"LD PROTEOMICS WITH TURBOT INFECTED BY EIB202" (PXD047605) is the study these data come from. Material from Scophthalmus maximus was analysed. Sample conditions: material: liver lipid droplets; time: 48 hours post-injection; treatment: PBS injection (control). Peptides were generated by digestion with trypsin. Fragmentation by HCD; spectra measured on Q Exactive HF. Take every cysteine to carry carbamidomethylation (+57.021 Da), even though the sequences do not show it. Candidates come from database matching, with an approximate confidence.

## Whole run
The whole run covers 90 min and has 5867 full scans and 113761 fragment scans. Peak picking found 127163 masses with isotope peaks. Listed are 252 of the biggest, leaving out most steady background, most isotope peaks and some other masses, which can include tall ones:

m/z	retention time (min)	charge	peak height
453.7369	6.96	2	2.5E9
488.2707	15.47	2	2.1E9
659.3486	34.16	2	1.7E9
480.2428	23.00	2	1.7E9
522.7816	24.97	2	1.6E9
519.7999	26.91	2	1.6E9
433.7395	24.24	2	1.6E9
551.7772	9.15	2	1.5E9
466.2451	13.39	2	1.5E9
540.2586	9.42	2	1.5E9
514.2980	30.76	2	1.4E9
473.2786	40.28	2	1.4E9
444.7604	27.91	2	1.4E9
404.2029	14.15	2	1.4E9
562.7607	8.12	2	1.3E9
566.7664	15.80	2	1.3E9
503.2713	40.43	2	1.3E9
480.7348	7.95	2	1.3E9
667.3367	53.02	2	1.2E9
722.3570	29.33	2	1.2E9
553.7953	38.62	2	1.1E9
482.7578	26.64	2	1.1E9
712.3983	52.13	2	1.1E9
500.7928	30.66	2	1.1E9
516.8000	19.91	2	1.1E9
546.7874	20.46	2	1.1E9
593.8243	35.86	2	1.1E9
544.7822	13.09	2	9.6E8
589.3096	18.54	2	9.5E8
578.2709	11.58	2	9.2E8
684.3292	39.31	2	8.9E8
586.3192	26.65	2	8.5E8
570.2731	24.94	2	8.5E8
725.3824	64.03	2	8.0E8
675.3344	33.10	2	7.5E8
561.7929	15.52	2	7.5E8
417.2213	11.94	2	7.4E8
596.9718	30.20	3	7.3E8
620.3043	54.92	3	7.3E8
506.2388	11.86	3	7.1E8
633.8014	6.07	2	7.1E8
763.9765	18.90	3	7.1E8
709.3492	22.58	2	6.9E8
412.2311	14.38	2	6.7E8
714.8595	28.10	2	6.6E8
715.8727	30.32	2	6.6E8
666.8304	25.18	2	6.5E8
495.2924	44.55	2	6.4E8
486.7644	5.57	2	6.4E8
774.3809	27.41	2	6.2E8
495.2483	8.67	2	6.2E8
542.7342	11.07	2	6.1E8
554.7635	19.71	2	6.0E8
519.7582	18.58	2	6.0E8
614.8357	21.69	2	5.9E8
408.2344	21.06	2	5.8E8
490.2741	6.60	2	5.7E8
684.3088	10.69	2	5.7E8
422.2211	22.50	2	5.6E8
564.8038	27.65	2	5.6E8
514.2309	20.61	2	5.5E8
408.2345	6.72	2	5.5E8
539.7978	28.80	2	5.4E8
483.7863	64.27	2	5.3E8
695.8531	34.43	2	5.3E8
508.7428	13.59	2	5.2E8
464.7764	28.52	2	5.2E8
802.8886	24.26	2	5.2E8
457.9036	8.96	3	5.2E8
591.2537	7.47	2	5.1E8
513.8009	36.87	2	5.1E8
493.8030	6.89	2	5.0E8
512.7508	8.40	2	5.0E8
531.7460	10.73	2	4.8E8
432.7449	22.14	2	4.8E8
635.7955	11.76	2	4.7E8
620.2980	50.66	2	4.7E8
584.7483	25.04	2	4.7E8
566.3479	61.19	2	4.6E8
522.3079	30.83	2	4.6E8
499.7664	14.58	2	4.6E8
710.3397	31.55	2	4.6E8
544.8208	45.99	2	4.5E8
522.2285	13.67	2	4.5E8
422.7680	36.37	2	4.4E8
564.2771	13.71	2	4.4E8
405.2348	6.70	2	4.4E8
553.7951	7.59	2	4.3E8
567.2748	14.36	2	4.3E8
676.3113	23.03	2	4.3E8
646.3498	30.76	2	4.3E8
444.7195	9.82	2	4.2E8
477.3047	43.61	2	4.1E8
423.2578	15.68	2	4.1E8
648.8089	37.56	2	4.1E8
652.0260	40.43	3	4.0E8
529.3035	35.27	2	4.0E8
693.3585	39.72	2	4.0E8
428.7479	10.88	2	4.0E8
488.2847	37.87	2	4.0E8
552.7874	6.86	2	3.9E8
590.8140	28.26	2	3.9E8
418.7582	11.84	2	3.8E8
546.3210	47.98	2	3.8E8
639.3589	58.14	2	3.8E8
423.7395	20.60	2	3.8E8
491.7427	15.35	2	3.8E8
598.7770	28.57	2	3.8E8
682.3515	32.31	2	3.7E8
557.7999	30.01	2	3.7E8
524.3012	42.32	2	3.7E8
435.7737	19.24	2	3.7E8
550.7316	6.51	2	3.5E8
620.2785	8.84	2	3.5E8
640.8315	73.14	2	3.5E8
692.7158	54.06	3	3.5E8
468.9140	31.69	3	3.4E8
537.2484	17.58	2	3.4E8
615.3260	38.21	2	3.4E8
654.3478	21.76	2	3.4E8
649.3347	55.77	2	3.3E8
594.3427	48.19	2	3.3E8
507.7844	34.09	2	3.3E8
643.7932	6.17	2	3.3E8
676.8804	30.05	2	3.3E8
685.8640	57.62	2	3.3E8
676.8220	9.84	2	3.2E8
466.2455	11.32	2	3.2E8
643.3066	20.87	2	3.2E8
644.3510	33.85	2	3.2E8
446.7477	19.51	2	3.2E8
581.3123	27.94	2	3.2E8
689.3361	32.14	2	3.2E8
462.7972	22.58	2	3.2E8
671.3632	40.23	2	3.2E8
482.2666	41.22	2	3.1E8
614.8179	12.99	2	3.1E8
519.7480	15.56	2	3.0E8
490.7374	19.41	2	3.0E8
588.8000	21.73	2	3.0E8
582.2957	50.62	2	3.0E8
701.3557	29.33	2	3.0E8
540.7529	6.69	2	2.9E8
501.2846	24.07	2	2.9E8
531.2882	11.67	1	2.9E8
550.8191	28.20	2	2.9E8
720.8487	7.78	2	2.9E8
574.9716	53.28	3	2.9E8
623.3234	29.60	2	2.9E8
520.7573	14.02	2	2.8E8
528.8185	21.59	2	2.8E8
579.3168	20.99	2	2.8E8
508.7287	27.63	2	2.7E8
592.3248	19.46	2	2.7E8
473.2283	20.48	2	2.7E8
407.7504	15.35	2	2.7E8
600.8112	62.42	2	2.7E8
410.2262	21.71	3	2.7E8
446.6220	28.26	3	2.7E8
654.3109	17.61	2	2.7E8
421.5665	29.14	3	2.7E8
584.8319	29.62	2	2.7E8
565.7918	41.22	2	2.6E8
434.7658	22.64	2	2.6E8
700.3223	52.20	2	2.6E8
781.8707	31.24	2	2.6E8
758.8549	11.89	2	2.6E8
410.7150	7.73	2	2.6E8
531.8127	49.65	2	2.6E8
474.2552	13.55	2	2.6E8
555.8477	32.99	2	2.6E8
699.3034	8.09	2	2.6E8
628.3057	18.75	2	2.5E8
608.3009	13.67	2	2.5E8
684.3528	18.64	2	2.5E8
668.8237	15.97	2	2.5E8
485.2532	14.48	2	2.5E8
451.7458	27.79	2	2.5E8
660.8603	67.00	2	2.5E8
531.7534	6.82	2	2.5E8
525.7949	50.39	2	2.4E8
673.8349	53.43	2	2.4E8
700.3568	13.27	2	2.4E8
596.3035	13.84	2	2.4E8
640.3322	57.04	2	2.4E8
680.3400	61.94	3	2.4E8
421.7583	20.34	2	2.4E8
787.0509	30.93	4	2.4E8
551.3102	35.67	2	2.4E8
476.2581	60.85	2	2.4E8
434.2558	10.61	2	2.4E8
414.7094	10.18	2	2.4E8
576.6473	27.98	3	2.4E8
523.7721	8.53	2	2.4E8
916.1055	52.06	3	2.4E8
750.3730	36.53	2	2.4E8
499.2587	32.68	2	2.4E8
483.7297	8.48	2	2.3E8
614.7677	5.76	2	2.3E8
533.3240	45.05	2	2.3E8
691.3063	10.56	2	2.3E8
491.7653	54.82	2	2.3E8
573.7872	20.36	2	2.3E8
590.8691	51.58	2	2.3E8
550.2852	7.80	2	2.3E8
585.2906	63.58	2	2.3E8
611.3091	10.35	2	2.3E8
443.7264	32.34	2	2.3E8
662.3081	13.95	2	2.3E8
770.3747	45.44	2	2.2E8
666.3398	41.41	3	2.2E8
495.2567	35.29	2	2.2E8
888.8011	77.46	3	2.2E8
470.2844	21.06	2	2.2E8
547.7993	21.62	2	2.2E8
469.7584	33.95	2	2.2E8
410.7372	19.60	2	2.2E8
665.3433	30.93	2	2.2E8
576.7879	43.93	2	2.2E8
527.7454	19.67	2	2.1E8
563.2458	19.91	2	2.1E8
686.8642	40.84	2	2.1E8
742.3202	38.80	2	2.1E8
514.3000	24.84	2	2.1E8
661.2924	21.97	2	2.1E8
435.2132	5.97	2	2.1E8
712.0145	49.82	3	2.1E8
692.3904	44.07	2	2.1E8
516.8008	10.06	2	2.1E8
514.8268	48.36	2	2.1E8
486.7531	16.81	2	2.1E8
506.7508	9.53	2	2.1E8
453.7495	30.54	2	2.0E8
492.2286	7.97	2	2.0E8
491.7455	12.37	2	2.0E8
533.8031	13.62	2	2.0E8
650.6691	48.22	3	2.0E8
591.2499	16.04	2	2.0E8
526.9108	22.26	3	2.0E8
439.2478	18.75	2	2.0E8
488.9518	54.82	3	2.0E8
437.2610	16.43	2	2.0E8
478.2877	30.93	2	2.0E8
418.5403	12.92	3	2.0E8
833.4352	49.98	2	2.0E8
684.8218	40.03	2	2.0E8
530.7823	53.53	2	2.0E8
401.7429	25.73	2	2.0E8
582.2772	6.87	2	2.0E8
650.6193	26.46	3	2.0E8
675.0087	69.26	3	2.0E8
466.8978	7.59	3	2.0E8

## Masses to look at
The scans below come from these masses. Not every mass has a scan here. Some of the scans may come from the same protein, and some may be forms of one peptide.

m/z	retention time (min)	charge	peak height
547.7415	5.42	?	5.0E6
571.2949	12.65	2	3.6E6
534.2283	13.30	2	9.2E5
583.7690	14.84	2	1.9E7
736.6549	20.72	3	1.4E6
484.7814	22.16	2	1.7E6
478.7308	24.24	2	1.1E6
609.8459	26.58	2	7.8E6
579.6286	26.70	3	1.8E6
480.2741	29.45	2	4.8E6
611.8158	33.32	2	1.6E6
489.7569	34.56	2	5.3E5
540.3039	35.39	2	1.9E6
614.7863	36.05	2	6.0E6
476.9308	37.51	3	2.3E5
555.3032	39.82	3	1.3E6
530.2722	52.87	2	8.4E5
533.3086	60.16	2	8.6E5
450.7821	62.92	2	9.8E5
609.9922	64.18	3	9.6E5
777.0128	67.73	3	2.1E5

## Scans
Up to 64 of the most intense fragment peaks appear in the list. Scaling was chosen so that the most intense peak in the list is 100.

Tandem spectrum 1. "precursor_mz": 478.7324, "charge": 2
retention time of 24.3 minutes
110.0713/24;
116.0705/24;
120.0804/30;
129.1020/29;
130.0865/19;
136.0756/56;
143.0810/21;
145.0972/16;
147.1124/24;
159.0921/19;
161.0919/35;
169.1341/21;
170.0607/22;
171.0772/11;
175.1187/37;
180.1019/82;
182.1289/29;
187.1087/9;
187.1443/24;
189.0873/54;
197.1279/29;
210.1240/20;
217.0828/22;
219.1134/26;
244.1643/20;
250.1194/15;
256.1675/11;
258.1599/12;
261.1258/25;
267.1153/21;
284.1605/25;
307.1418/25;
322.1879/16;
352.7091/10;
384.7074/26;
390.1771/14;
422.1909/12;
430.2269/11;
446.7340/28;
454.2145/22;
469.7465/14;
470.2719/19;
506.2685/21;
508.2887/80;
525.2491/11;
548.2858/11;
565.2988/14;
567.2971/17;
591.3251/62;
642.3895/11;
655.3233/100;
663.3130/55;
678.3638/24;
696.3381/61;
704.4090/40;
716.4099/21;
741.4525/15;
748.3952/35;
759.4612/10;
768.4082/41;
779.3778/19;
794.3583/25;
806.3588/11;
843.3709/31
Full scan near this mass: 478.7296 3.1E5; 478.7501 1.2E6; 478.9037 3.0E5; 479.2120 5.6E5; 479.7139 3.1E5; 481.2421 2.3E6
Peak labels:
147.11  y1 +K
307.14  y2 +C
454.21  y3 +F
567.30  y4 +L
696.34  y5 +E
843.37  y6 +M[Oxidation]
422.19  y6^2
261.13  b2 +LM[Oxidation]
390.18  b3 +E
129.10  y1-H2O
130.09  y1-NH3
779.38  y6-CH4SO
197.13  b2-CH4SO
446.73  precursor-CH4SO^2
120.08  immonium F
Leading candidate: LM[Oxidation]ELFCK (prob. 99%)

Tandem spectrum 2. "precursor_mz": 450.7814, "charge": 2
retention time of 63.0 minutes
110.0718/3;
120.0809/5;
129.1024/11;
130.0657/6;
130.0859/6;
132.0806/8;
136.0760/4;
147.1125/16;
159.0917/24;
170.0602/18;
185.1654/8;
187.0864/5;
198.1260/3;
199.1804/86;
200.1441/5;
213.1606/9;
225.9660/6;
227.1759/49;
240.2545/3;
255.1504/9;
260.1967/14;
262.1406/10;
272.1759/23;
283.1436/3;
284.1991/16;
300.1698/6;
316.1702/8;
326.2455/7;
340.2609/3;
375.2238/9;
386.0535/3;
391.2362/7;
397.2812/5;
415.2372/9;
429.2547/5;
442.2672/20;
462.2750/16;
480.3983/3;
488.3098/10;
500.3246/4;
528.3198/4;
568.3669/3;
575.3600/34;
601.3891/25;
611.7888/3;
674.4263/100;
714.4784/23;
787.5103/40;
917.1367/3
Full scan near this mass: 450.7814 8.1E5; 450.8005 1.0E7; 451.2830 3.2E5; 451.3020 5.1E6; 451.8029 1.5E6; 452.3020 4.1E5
Peak labels:
147.11  y1 +K
262.14  y2 +D
375.22  y3 +L
488.31  y4 +L
601.39  y5 +L
129.10  y1-H2O
130.09  y1-NH3
Leading candidate: ALNLLLDK as its M+1 isotope (prob. 85%)
Likely interfering peptide: ILVLAMLK, 2+, precursor 450.80. Ions: b2 227.18, y2 260.20, b3 326.25, y3 391.24, y4 462.28, y5 575.36, y6 674.43, y7 787.51

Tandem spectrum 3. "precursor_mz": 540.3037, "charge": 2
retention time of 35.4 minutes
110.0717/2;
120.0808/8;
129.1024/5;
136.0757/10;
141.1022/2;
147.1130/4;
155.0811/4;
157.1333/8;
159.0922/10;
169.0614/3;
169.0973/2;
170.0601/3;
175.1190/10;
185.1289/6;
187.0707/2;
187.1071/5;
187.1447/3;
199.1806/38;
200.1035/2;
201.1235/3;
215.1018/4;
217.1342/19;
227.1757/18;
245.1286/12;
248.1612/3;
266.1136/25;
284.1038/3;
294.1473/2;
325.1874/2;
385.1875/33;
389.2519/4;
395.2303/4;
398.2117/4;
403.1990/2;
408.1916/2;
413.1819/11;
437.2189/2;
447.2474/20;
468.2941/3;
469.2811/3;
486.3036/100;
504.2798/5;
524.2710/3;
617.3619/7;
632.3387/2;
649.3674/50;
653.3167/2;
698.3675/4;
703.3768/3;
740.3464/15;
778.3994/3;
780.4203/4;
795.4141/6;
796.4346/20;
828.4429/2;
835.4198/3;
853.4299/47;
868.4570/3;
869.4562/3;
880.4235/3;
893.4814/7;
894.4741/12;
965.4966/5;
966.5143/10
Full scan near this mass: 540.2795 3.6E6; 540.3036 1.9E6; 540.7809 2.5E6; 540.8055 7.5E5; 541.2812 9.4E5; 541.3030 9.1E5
Peak labels:
147.11  y1 +K
248.16  y2 +T
395.23  y3 +F
524.27  y4 +E
653.32  y5 +E
740.35  y6 +S
853.43  y7 +L
966.51  y8 +I
227.18  b2 +II
129.10  y1-H2O
835.42  y7-H2O
199.18  a2
120.08  immonium F
Leading candidate: IILSEEFTK (prob. 99%)
Likely interfering peptide: LANYLETVR, 2+, precursor 539.80. Ions: y1 175.12, b2 185.13, y4 504.28, y5 617.36, y6 780.42, y7 894.47

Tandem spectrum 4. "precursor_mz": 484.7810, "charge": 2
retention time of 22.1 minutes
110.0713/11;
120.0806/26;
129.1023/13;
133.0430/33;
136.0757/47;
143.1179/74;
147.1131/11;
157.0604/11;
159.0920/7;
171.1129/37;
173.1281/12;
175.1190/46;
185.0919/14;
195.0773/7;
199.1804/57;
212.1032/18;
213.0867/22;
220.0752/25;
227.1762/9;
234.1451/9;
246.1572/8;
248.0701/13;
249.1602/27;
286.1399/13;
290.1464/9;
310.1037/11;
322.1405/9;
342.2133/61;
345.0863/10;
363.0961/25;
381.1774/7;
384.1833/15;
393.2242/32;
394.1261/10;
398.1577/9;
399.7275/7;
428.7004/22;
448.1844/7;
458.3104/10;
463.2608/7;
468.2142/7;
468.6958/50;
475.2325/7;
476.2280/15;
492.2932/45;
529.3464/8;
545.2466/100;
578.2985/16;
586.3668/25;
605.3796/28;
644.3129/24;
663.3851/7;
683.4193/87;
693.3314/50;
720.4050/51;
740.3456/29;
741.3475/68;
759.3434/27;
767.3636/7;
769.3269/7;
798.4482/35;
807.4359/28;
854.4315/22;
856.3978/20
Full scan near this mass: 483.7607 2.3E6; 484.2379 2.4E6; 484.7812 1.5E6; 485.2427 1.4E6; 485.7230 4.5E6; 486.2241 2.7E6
Peak labels:
175.12  y1 +R
458.31  y4 +AVL
529.35  y5 +A
586.37  y6 +G
683.42  y7 +P
342.21  y7^2
798.45  y8 +D
399.73  y8^2
171.11  b2 +AV
286.14  b3 +D
143.12  a2
Leading candidate: AVDPGAAVLR (prob. 99%)
Likely interfering peptide: CSDIVFAR, 2+, precursor 484.24. Ions: y2 246.16, b2 248.07, b3 363.10, y3 393.22, y4 492.29, y5 605.38, y6 720.41, y7 807.44

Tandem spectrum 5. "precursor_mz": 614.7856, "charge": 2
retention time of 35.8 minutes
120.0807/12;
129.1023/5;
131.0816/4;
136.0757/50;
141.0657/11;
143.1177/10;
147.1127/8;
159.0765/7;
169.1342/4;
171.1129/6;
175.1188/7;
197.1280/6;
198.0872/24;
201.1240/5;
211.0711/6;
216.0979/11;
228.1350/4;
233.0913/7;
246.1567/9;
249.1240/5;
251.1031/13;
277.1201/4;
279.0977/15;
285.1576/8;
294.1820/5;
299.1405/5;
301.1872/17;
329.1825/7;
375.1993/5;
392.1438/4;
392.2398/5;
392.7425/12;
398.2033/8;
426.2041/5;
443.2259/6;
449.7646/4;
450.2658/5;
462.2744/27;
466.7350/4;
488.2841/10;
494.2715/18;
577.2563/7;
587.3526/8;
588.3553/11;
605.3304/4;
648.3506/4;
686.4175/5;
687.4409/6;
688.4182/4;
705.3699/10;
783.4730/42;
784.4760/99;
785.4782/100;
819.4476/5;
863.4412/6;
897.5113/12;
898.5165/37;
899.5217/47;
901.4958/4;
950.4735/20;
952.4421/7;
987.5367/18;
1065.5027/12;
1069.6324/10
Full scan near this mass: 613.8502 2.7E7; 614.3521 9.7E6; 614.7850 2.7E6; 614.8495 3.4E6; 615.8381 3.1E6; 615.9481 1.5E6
Peak labels:
147.11  y1 +K
294.18  y2 +F
462.27  y4 +PA
648.35  y5 +W
705.37  y6 +G
863.44  y8 +GT
950.47  y9 +S
1065.50  y10 +D
279.10  b2 +YD
129.10  y1-H2O
466.74  y9-H2O^2
251.10  a2
120.08  immonium F
136.08  immonium Y
Leading candidate: YDSGTGWPAFK (prob. 99%)
Likely interfering peptide: ASGLNPVVLEAR, 2+, precursor 613.35. Ions: b2 159.08, y1 175.12, b3 216.10, y2 246.16, b4 329.18, y3 375.20, b5 443.23, y4 488.28, y5 587.35, y6 686.42, y7 783.47, y8 897.51

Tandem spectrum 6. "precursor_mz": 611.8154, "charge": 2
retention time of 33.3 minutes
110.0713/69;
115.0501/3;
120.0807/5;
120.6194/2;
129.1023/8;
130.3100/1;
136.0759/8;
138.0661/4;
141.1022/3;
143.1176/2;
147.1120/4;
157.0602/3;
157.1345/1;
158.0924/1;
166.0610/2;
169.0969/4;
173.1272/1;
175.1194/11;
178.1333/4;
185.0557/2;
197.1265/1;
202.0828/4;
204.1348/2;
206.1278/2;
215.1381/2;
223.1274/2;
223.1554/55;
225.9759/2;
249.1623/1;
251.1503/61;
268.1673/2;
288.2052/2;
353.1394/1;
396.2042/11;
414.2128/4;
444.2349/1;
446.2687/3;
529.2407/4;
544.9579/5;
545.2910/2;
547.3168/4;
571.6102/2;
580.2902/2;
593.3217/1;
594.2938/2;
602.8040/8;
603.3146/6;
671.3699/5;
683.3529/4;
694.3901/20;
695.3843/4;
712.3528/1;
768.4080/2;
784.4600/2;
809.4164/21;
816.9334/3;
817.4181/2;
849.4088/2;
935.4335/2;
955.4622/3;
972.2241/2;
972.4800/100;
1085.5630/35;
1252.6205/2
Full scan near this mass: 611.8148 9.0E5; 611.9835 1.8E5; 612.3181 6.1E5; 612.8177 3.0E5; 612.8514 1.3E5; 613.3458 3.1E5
Peak labels:
175.12  y1 +R
288.21  y2 +L
446.27  y4 +GT
547.32  y5 +T
694.39  y6 +F
809.42  y7 +D
972.48  y8 +Y
1085.56  y9 +L
251.15  b2 +HL
414.21  b3 +Y
529.24  b4 +D
935.43  b8
158.09  y1-NH3
955.46  y8-NH3
396.20  b3-H2O
223.16  a2
602.80  precursor-H2O^2
197.13  internal TL-H2O
215.14  internal TL
110.07  immonium H
120.08  immonium F
136.08  immonium Y
Leading candidate: HLYDFTGTLR (prob. 99%)

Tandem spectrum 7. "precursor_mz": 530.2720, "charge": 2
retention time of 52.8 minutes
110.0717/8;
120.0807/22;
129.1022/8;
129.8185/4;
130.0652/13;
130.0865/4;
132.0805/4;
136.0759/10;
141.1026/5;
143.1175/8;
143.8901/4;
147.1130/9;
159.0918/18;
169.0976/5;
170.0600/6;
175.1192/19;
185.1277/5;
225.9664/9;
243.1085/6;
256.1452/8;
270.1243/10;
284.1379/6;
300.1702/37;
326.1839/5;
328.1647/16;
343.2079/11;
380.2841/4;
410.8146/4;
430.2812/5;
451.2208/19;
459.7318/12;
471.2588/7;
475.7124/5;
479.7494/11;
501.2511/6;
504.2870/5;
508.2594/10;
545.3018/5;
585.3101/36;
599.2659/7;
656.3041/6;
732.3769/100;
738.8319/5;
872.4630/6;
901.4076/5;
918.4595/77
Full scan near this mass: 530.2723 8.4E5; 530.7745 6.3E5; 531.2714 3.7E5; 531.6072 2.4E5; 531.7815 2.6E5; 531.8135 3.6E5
Peak labels: none
Leading candidate: unidentified

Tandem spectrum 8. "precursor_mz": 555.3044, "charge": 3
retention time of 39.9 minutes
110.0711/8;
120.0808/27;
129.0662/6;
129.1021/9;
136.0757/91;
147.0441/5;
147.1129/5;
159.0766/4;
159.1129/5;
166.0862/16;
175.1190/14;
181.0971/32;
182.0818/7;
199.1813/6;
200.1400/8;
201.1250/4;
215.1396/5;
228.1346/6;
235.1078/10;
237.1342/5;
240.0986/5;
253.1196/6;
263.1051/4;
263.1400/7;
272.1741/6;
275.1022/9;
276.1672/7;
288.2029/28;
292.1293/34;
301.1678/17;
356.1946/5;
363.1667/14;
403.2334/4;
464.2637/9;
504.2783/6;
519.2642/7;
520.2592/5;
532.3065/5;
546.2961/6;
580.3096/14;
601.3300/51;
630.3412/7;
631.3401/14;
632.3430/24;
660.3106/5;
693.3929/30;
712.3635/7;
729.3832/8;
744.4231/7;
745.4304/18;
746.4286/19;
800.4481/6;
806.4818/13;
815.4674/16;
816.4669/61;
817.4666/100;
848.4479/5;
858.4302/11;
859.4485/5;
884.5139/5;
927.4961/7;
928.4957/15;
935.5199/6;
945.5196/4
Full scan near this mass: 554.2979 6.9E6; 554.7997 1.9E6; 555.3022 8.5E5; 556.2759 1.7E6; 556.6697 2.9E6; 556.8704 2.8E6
Peak labels:
175.12  y1 +R
276.17  y2 +T
504.28  y4 +VE
601.33  y5 +P
301.17  y5^2
729.38  y6 +Q
858.43  y7 +E
237.13  b2 +VH
580.31  b5 +LTE
693.39  b6 +I
806.48  b7 +L
935.52  b8 +E
712.36  y6-NH3
356.19  y6-H2O^2
110.07  immonium H
Leading candidate: VHLTEILEQPVETR (prob. 99%)
Likely interfering peptide: YQAILDDLR, 2+, precursor 553.80. Ions: y2 288.20, b2 292.13, b3 363.17, y5 631.34, y6 744.42, y7 815.47

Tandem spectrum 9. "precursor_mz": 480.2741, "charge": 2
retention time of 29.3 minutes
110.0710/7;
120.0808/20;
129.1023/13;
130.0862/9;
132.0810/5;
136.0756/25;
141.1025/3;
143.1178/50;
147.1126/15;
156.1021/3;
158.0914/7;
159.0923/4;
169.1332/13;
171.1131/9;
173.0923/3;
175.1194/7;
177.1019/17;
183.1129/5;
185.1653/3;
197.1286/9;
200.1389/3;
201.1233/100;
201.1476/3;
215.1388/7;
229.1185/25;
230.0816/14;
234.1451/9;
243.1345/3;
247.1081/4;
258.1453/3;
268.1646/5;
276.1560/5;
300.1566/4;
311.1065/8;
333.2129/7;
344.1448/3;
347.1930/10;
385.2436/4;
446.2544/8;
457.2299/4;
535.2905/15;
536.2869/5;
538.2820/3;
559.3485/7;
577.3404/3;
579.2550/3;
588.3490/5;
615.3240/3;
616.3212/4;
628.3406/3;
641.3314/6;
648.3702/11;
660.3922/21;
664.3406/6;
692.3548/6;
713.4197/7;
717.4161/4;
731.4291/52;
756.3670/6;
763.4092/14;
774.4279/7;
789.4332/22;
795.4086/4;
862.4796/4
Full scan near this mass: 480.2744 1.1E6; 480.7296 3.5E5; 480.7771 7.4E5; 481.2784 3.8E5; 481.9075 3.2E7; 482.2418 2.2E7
Peak labels:
147.11  y1 +K
276.16  y2 +E
347.19  y3 +A
559.35  y5 +IV
660.39  y6 +T
731.43  y7 +A
229.12  b2 +DI
300.16  b3 +A
129.10  y1-H2O
130.09  y1-NH3
258.15  y2-H2O
713.42  y7-H2O
201.12  a2
385.24  internal ATIV
Leading candidate: DIATIVAEK (prob. 99%)

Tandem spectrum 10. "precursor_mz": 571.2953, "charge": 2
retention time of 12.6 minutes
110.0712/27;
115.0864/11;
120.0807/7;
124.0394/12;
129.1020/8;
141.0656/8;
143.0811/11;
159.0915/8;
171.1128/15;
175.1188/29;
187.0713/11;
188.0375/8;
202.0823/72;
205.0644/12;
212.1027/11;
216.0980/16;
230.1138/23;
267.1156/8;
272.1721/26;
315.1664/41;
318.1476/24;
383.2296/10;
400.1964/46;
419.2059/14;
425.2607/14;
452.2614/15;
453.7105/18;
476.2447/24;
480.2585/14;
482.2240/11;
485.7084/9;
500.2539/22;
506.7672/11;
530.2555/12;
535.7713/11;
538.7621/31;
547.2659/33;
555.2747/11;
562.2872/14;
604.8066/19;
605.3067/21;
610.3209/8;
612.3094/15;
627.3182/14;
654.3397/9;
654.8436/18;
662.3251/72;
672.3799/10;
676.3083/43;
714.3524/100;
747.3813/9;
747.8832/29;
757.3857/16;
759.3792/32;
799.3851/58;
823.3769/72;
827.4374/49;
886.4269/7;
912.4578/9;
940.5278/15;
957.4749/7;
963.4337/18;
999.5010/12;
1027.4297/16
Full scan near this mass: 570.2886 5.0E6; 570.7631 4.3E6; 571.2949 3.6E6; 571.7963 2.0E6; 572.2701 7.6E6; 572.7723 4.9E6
Peak labels:
175.12  y1 +R
476.24  y4 +TAE
662.33  y5 +W
799.39  y6 +H
400.20  y6^2
912.46  y7 +L
999.50  y8 +S
500.25  y8^2
535.77  y9^2 +A
143.08  b2 +AA
230.11  b3 +S
480.26  b5 +LH
212.10  b3-H2O
115.09  a2
452.26  a5
562.29  precursor-H2O^2
110.07  immonium H
159.09  immonium W
Leading candidate: AASLHWTAER (prob. 90%)
Likely interfering peptide: LGM[Oxidation]FEQM[Oxidation]PR, 2+, precursor 570.76. Ions: b2 171.11, y2 272.17, b3 318.15, y3 419.21, y4 547.27, y5 676.31, y6 823.38, y8 1027.43

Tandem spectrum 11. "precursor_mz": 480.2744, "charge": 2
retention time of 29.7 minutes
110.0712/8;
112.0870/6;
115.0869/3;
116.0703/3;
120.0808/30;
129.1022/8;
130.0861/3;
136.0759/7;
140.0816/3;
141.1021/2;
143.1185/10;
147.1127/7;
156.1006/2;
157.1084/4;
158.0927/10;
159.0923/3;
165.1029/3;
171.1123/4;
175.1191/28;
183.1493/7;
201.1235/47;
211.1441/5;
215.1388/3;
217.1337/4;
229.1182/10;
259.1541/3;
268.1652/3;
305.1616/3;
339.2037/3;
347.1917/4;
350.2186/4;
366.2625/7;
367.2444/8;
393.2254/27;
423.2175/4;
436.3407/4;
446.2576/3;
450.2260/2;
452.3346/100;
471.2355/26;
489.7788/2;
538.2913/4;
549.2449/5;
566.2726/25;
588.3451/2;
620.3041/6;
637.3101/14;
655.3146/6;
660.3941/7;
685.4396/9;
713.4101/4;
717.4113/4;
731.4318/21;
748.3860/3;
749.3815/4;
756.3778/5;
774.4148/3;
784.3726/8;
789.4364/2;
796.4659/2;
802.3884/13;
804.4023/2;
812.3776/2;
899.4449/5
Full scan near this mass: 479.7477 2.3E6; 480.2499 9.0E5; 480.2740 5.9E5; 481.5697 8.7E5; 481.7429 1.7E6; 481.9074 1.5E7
The same precursor as scan 9 and at about the same time. The peaks in common include scan 9's b2, y1, y3, y6 and y7.
Peak labels:
147.11  y1 +K
347.19  y3 +AE
446.26  y4 +V
660.39  y6 +TI
731.43  y7 +A
229.12  b2 +DI
129.10  y1-H2O
130.09  y1-NH3
713.41  y7-H2O
201.12  a2
Leading candidate: DIATIVAEK (prob. 98%)
Likely interfering peptide: RFFDAFR, 2+, precursor 479.75. Ions: y1 175.12, y3 393.23, b4 566.27, b5 637.31, b6 784.37, y6 802.39

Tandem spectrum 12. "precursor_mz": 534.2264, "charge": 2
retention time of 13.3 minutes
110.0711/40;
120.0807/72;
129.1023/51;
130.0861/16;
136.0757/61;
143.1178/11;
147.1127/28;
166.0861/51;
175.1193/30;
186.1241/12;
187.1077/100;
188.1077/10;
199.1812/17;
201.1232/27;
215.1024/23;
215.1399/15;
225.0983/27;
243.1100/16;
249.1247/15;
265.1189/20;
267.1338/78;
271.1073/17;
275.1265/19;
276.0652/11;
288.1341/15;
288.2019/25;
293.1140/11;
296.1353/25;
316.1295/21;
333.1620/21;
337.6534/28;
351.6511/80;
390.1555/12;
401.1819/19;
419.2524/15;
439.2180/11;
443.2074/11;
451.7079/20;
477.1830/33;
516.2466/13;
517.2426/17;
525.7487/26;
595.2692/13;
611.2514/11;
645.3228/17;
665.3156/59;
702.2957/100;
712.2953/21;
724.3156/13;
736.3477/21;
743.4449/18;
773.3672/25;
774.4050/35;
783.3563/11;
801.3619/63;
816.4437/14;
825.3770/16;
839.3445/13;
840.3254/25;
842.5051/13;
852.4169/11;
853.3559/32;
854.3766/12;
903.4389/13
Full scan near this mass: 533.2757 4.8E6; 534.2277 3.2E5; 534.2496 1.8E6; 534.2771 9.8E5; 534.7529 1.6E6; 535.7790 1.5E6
Peak labels:
166.09  y1 +F
595.27  y5
724.32  y6 +E
853.36  y7 +E
215.10  b2 +DV
187.11  a2
120.08  immonium F
Leading candidate: DVEEGDEKF (prob. 90%)

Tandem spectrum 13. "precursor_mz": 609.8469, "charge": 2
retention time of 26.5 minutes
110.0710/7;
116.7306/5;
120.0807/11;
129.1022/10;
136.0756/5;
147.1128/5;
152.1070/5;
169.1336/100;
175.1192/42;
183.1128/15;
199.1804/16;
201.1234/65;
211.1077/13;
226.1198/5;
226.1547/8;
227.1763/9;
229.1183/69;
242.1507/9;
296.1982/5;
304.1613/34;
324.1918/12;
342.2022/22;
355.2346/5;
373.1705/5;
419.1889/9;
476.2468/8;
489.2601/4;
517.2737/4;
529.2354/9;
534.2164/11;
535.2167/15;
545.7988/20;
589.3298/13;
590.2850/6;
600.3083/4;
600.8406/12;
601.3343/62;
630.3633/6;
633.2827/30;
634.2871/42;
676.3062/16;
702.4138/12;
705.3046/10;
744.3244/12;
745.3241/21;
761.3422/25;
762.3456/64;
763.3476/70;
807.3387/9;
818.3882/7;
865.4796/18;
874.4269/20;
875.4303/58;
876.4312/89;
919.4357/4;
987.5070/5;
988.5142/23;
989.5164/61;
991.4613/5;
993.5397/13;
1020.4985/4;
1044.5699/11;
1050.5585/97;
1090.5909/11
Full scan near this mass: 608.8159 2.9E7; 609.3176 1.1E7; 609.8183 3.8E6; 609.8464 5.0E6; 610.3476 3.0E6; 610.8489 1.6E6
Peak labels: none
Leading candidate: no peptide assigned
Some peaks fit a peptide that may have been co-isolated: EVLLQVDDER, 2+, precursor 608.31. Ions: y1 175.12, b2 229.12, y2 304.16, b3 342.20, y3 419.19, y4 534.22, y5 633.28, y6 761.34, y7 874.43, y8 987.51

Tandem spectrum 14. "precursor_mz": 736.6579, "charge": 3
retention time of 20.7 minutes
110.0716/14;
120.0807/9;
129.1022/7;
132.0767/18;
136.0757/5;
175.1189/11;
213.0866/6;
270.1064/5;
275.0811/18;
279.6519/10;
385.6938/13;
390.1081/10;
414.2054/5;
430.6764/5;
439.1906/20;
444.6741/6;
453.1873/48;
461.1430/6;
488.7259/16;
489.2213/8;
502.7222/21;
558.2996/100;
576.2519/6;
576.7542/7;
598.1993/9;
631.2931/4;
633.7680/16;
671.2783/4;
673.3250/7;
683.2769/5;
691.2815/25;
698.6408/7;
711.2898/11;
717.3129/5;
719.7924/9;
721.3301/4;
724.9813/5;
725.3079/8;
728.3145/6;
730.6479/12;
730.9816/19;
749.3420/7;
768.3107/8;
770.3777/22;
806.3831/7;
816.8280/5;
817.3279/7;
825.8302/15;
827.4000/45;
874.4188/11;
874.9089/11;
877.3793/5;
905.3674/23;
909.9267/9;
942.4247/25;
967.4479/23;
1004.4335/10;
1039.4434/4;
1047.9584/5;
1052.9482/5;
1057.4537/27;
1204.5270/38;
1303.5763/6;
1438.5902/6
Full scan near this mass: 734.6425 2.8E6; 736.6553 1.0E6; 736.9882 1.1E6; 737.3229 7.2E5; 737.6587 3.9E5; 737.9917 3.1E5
Peak labels:
175.12  y1 +R
558.30  y5
279.65  y5^2
673.33  y6 +D
770.38  y7 +P
385.69  y7^2
827.40  y8 +G
414.21  y8^2
942.42  y9 +D
1057.45  y10 +D
1204.53  y11 +F
1303.58  y12 +V
749.34  y14^2 +GH
874.42  y16^2 +HL
909.93  y17^2 +A
967.45  y18^2 +D
698.64  y19^3 +C
275.08  b2 +NC
390.11  b3 +D
461.14  b4 +A
598.20  b5 +H
711.29  b6 +L
768.31  b7 +G
905.37  b8 +H
453.19  b8^2
1004.43  b9 +V
502.72  b9^2
576.25  b10^2 +F
633.77  b11^2 +D
691.28  b12^2 +D
1438.59  b13 +G
719.79  b13^2
825.83  b15^2 +PD
1039.44  y10-H2O
444.67  b8-NH3^2
816.83  b15-H2O^2
817.33  b15-NH3^2
730.65  precursor-H2O^3
730.98  precursor-NH3^3
213.09  internal PD
270.11  internal DGP
110.07  immonium H
120.08  immonium F
576.75  b10^2+i
Leading candidate: NCDAHLGHVFDDGPDPTGQR (prob. 99%)

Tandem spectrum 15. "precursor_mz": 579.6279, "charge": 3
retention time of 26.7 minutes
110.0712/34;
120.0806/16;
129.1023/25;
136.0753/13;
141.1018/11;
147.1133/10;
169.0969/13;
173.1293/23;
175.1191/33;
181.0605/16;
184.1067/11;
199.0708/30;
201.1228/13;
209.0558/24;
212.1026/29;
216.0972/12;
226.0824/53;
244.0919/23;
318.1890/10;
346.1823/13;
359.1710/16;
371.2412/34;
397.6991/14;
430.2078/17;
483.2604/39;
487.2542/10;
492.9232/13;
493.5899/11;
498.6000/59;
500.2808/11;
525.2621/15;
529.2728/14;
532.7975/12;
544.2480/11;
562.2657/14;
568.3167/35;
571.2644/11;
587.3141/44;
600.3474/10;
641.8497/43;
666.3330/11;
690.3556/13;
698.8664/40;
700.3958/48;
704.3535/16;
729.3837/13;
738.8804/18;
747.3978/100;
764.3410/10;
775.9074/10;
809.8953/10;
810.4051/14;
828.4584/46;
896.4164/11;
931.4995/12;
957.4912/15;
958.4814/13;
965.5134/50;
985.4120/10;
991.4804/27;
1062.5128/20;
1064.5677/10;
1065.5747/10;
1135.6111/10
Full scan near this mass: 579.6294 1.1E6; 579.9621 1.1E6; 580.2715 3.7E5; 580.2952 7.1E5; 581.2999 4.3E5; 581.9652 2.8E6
Peak labels:
175.12  y1 +R
371.24  y3 +PV
500.28  y4 +E
587.31  y5 +S
700.40  y6 +L
828.46  y7 +Q
965.51  y8 +H
483.26  y8^2
1064.57  y9 +V
532.80  y9^2
1135.61  y10 +A
568.32  y10^2
641.85  y11^2 +F
698.87  y12^2 +N
747.40  y13^2 +P
498.60  y13^3
244.09  b2 +EN
690.36  y12-NH3^2
738.88  y13-NH3^2
226.08  b2-H2O
216.10  a2
173.13  internal LS-CO
184.11  internal NP-CO
201.12  internal LS
212.10  internal NP
359.17  internal PNF
430.21  internal PNFA
529.27  internal PNFAV
666.33  internal PNFAVH
110.07  immonium H
120.08  immonium F
1065.57  y9+i
Leading candidate: ENPNFAVHQLSEPVR (prob. 99%)

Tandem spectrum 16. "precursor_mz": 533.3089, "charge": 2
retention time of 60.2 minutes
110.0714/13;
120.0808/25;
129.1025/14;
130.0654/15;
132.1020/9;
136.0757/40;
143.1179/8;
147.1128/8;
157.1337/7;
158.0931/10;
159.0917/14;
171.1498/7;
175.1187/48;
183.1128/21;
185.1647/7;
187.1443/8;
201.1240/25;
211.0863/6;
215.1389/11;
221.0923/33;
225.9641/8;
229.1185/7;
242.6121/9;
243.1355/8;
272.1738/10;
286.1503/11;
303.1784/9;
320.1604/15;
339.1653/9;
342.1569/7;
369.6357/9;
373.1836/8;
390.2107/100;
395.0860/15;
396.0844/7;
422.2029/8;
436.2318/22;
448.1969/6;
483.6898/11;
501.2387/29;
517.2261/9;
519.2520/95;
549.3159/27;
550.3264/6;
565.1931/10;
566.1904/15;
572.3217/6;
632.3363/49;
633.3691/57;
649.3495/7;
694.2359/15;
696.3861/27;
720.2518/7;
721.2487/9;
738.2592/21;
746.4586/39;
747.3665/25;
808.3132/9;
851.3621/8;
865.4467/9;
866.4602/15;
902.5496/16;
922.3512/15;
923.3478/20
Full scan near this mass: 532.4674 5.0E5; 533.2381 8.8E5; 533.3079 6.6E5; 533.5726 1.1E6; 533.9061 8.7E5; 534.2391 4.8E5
Peak labels:
175.12  y1 +R
272.17  y2 +P
633.37  y5 +TFL
746.46  y6 +L
902.55  y8 +GV
221.09  b2 +YG
320.16  b3 +V
158.09  y1-NH3
120.08  immonium F
136.08  immonium Y
Leading candidate: YGVLTFLPR (prob. 99%)

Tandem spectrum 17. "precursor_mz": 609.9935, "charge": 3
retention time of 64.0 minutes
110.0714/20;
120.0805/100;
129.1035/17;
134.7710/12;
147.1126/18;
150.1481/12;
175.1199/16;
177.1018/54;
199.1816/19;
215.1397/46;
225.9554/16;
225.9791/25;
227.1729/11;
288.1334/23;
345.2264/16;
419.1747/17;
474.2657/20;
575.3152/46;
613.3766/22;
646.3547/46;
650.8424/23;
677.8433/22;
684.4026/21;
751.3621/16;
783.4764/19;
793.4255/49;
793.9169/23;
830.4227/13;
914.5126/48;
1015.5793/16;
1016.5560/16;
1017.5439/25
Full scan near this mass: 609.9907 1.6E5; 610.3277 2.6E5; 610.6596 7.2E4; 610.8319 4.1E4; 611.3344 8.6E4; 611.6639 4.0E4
Peak labels:
175.12  y1 +R
345.23  y3 +GL
474.27  y4 +E
575.32  y5 +T
646.35  y6 +A
793.43  y7 +F
650.84  y11^2
1017.54  b9-H2O
215.14  a2
110.07  immonium H
120.08  immonium F
Leading candidate: ELTIAHLEQFATEGLR (prob. 90%)

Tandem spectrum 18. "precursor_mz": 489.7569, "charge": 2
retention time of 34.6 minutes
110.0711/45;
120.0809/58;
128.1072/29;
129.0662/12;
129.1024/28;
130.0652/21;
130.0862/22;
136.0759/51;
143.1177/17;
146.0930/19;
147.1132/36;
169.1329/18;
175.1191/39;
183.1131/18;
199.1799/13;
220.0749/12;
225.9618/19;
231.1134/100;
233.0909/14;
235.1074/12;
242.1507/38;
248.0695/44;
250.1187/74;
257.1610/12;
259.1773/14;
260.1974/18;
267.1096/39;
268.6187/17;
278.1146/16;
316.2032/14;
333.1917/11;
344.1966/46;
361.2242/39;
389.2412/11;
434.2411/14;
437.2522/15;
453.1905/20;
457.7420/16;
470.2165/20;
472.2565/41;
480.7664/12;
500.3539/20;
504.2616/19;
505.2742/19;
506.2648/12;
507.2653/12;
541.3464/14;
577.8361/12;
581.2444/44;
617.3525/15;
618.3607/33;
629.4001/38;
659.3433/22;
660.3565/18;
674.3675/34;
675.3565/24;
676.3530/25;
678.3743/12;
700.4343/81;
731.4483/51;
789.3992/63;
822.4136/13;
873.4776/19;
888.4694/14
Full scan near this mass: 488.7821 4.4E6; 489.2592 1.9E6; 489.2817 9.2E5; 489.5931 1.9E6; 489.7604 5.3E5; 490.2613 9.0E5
Peak labels:
147.11  y1 +K
333.19  y2 +W
434.24  y3 +T
505.27  y4 +A
618.36  y5 +L
731.45  y6 +L
248.07  b2 +SC
129.10  y1-H2O
130.09  y1-NH3
873.48  y7-H2O
220.07  a2
Leading candidate: SCLLATWK (prob. 99%)

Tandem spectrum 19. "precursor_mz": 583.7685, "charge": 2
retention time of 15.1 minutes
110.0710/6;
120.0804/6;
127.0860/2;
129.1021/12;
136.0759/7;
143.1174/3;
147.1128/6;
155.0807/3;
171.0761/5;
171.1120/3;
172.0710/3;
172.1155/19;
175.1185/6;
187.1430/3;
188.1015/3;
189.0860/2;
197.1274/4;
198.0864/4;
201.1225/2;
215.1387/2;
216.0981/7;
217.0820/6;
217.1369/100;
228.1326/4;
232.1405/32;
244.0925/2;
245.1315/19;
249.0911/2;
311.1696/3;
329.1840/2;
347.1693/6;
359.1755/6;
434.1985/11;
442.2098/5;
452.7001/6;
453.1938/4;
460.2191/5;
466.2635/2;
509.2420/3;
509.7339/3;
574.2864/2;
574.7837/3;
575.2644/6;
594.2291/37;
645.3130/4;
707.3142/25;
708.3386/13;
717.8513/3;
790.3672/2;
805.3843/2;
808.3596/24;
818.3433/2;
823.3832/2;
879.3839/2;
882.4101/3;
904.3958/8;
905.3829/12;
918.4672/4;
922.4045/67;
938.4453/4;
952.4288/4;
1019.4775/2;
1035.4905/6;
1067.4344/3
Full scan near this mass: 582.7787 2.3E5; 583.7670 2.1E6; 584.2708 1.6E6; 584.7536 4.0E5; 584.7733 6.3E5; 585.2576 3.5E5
Peak labels: none
Leading candidate: unidentified

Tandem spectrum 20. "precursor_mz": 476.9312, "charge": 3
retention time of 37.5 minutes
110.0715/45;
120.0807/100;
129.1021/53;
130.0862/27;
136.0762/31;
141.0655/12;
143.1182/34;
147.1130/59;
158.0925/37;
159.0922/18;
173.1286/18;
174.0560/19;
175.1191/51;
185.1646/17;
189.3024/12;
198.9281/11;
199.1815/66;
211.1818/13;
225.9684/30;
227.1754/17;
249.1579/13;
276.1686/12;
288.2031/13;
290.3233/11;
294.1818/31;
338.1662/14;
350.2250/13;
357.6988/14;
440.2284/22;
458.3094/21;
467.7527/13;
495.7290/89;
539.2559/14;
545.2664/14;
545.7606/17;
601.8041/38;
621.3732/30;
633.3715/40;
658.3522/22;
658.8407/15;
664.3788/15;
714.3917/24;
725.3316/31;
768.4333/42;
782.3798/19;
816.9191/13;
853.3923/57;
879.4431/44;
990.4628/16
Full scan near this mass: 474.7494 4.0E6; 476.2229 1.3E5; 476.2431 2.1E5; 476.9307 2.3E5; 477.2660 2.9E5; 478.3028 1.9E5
Peak labels:
175.12  y1 +R
539.26  y4 +SYN
725.33  y5 +W
853.39  y7 +GA
990.46  y8 +H
495.73  y8^2
545.27  y9^2 +V
601.80  y10^2 +L
658.35  y11^2 +L
227.18  b2 +LL
158.09  y1-NH3
199.18  a2
110.07  immonium H
136.08  immonium Y
159.09  immonium W
Leading candidate: LLLVHGAWSYNR (prob. 99%)

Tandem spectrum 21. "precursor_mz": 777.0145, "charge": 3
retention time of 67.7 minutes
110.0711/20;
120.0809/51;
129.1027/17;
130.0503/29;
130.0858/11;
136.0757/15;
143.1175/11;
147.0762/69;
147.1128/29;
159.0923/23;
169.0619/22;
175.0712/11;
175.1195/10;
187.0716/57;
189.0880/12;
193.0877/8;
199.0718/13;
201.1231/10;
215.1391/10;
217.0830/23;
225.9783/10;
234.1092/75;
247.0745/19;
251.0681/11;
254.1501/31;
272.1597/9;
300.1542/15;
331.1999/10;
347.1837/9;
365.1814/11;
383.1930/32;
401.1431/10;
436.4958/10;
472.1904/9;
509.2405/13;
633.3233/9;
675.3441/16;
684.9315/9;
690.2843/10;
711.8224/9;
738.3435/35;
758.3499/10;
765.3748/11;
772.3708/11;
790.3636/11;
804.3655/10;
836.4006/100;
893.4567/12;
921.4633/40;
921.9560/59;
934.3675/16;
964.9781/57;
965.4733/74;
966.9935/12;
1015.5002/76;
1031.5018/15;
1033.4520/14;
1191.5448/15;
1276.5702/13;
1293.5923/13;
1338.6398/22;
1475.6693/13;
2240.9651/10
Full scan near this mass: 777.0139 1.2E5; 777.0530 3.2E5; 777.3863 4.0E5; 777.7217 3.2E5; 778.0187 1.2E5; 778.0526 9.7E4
Peak labels: none
Leading candidate: no peptide assigned

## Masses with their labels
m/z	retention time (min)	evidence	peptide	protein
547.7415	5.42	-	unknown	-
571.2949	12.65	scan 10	AASLHWTAER	Succinate dehydrogenase [ubiquinone] cytochrome b small subunit (A0A6A4S527)
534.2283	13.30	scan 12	DVEEGDEKF	sbds
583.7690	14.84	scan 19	unknown	-
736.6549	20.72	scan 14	NCDAHLGHVFDDGPDPTGQR	msrb2
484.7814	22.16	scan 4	AVDPGAAVLR	Phospholipid-transporting ATPase (A0A2U9CY67)
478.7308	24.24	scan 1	LM[Oxidation]ELFCK	Tripartite motif containing 25 (A0A8D3AMV6)
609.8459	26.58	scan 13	unknown	-
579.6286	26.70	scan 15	ENPNFAVHQLSEPVR	Tripartite motif containing 25 (A0A8D3AMV6)
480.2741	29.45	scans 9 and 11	DIATIVAEK	sbds
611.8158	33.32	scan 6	HLYDFTGTLR	Phospholipid-transporting ATPase (A0A2U9CY67)
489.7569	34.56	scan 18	SCLLATWK	Tripartite motif containing 25 (A0A8D3AMV6)
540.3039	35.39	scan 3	IILSEEFTK	Tripartite motif containing 25 (A0A8D3AMV6)
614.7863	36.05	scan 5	YDSGTGWPAFK	msrb2
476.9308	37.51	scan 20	LLLVHGAWSYNR	Phospholipid-transporting ATPase (A0A2U9CY67)
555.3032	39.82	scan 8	VHLTEILEQPVETR	Tripartite motif containing 25 (A0A8D3AMV6)
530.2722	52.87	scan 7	unknown	-
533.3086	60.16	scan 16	YGVLTFLPR	Phospholipid-transporting ATPase (A0A2U9CY67)
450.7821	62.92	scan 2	ALNLLLDK as its M+1 isotope	xylb
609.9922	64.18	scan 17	ELTIAHLEQFATEGLR	Phospholipid-transporting ATPase (A0A2U9CY67)
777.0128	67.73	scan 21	unknown	-

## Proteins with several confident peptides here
- Scans 1, 3, 8, 15 and 18: 5 peptides of Tripartite motif containing 25 (A0A8D3AMV6). These scans cover residues 42-49, 135-149, 162-168, 349-362 and 457-465 of its 617 residues.
- Scans 4, 6, 16, 17 and 20: 5 peptides of Phospholipid-transporting ATPase (SMAX5B_001772, A0A2U9CY67). These scans cover residues 103-111, 271-280, 636-651, 889-900 and 1137-1146 of its 1229 residues.
- Scans 5 and 14: 2 peptides of Peptide-methionine (R)-S-oxide reductase (msrb2, A0A8D3CN99). These scans cover residues 97-107 and 141-160 of its 181 residues.
- Scans 9, 11 and 12: 2 peptides of Ribosome maturation protein SBDS (sbds, A0A2U9B427). These scans cover residues 110-118 and 241-249 of its 249 residues.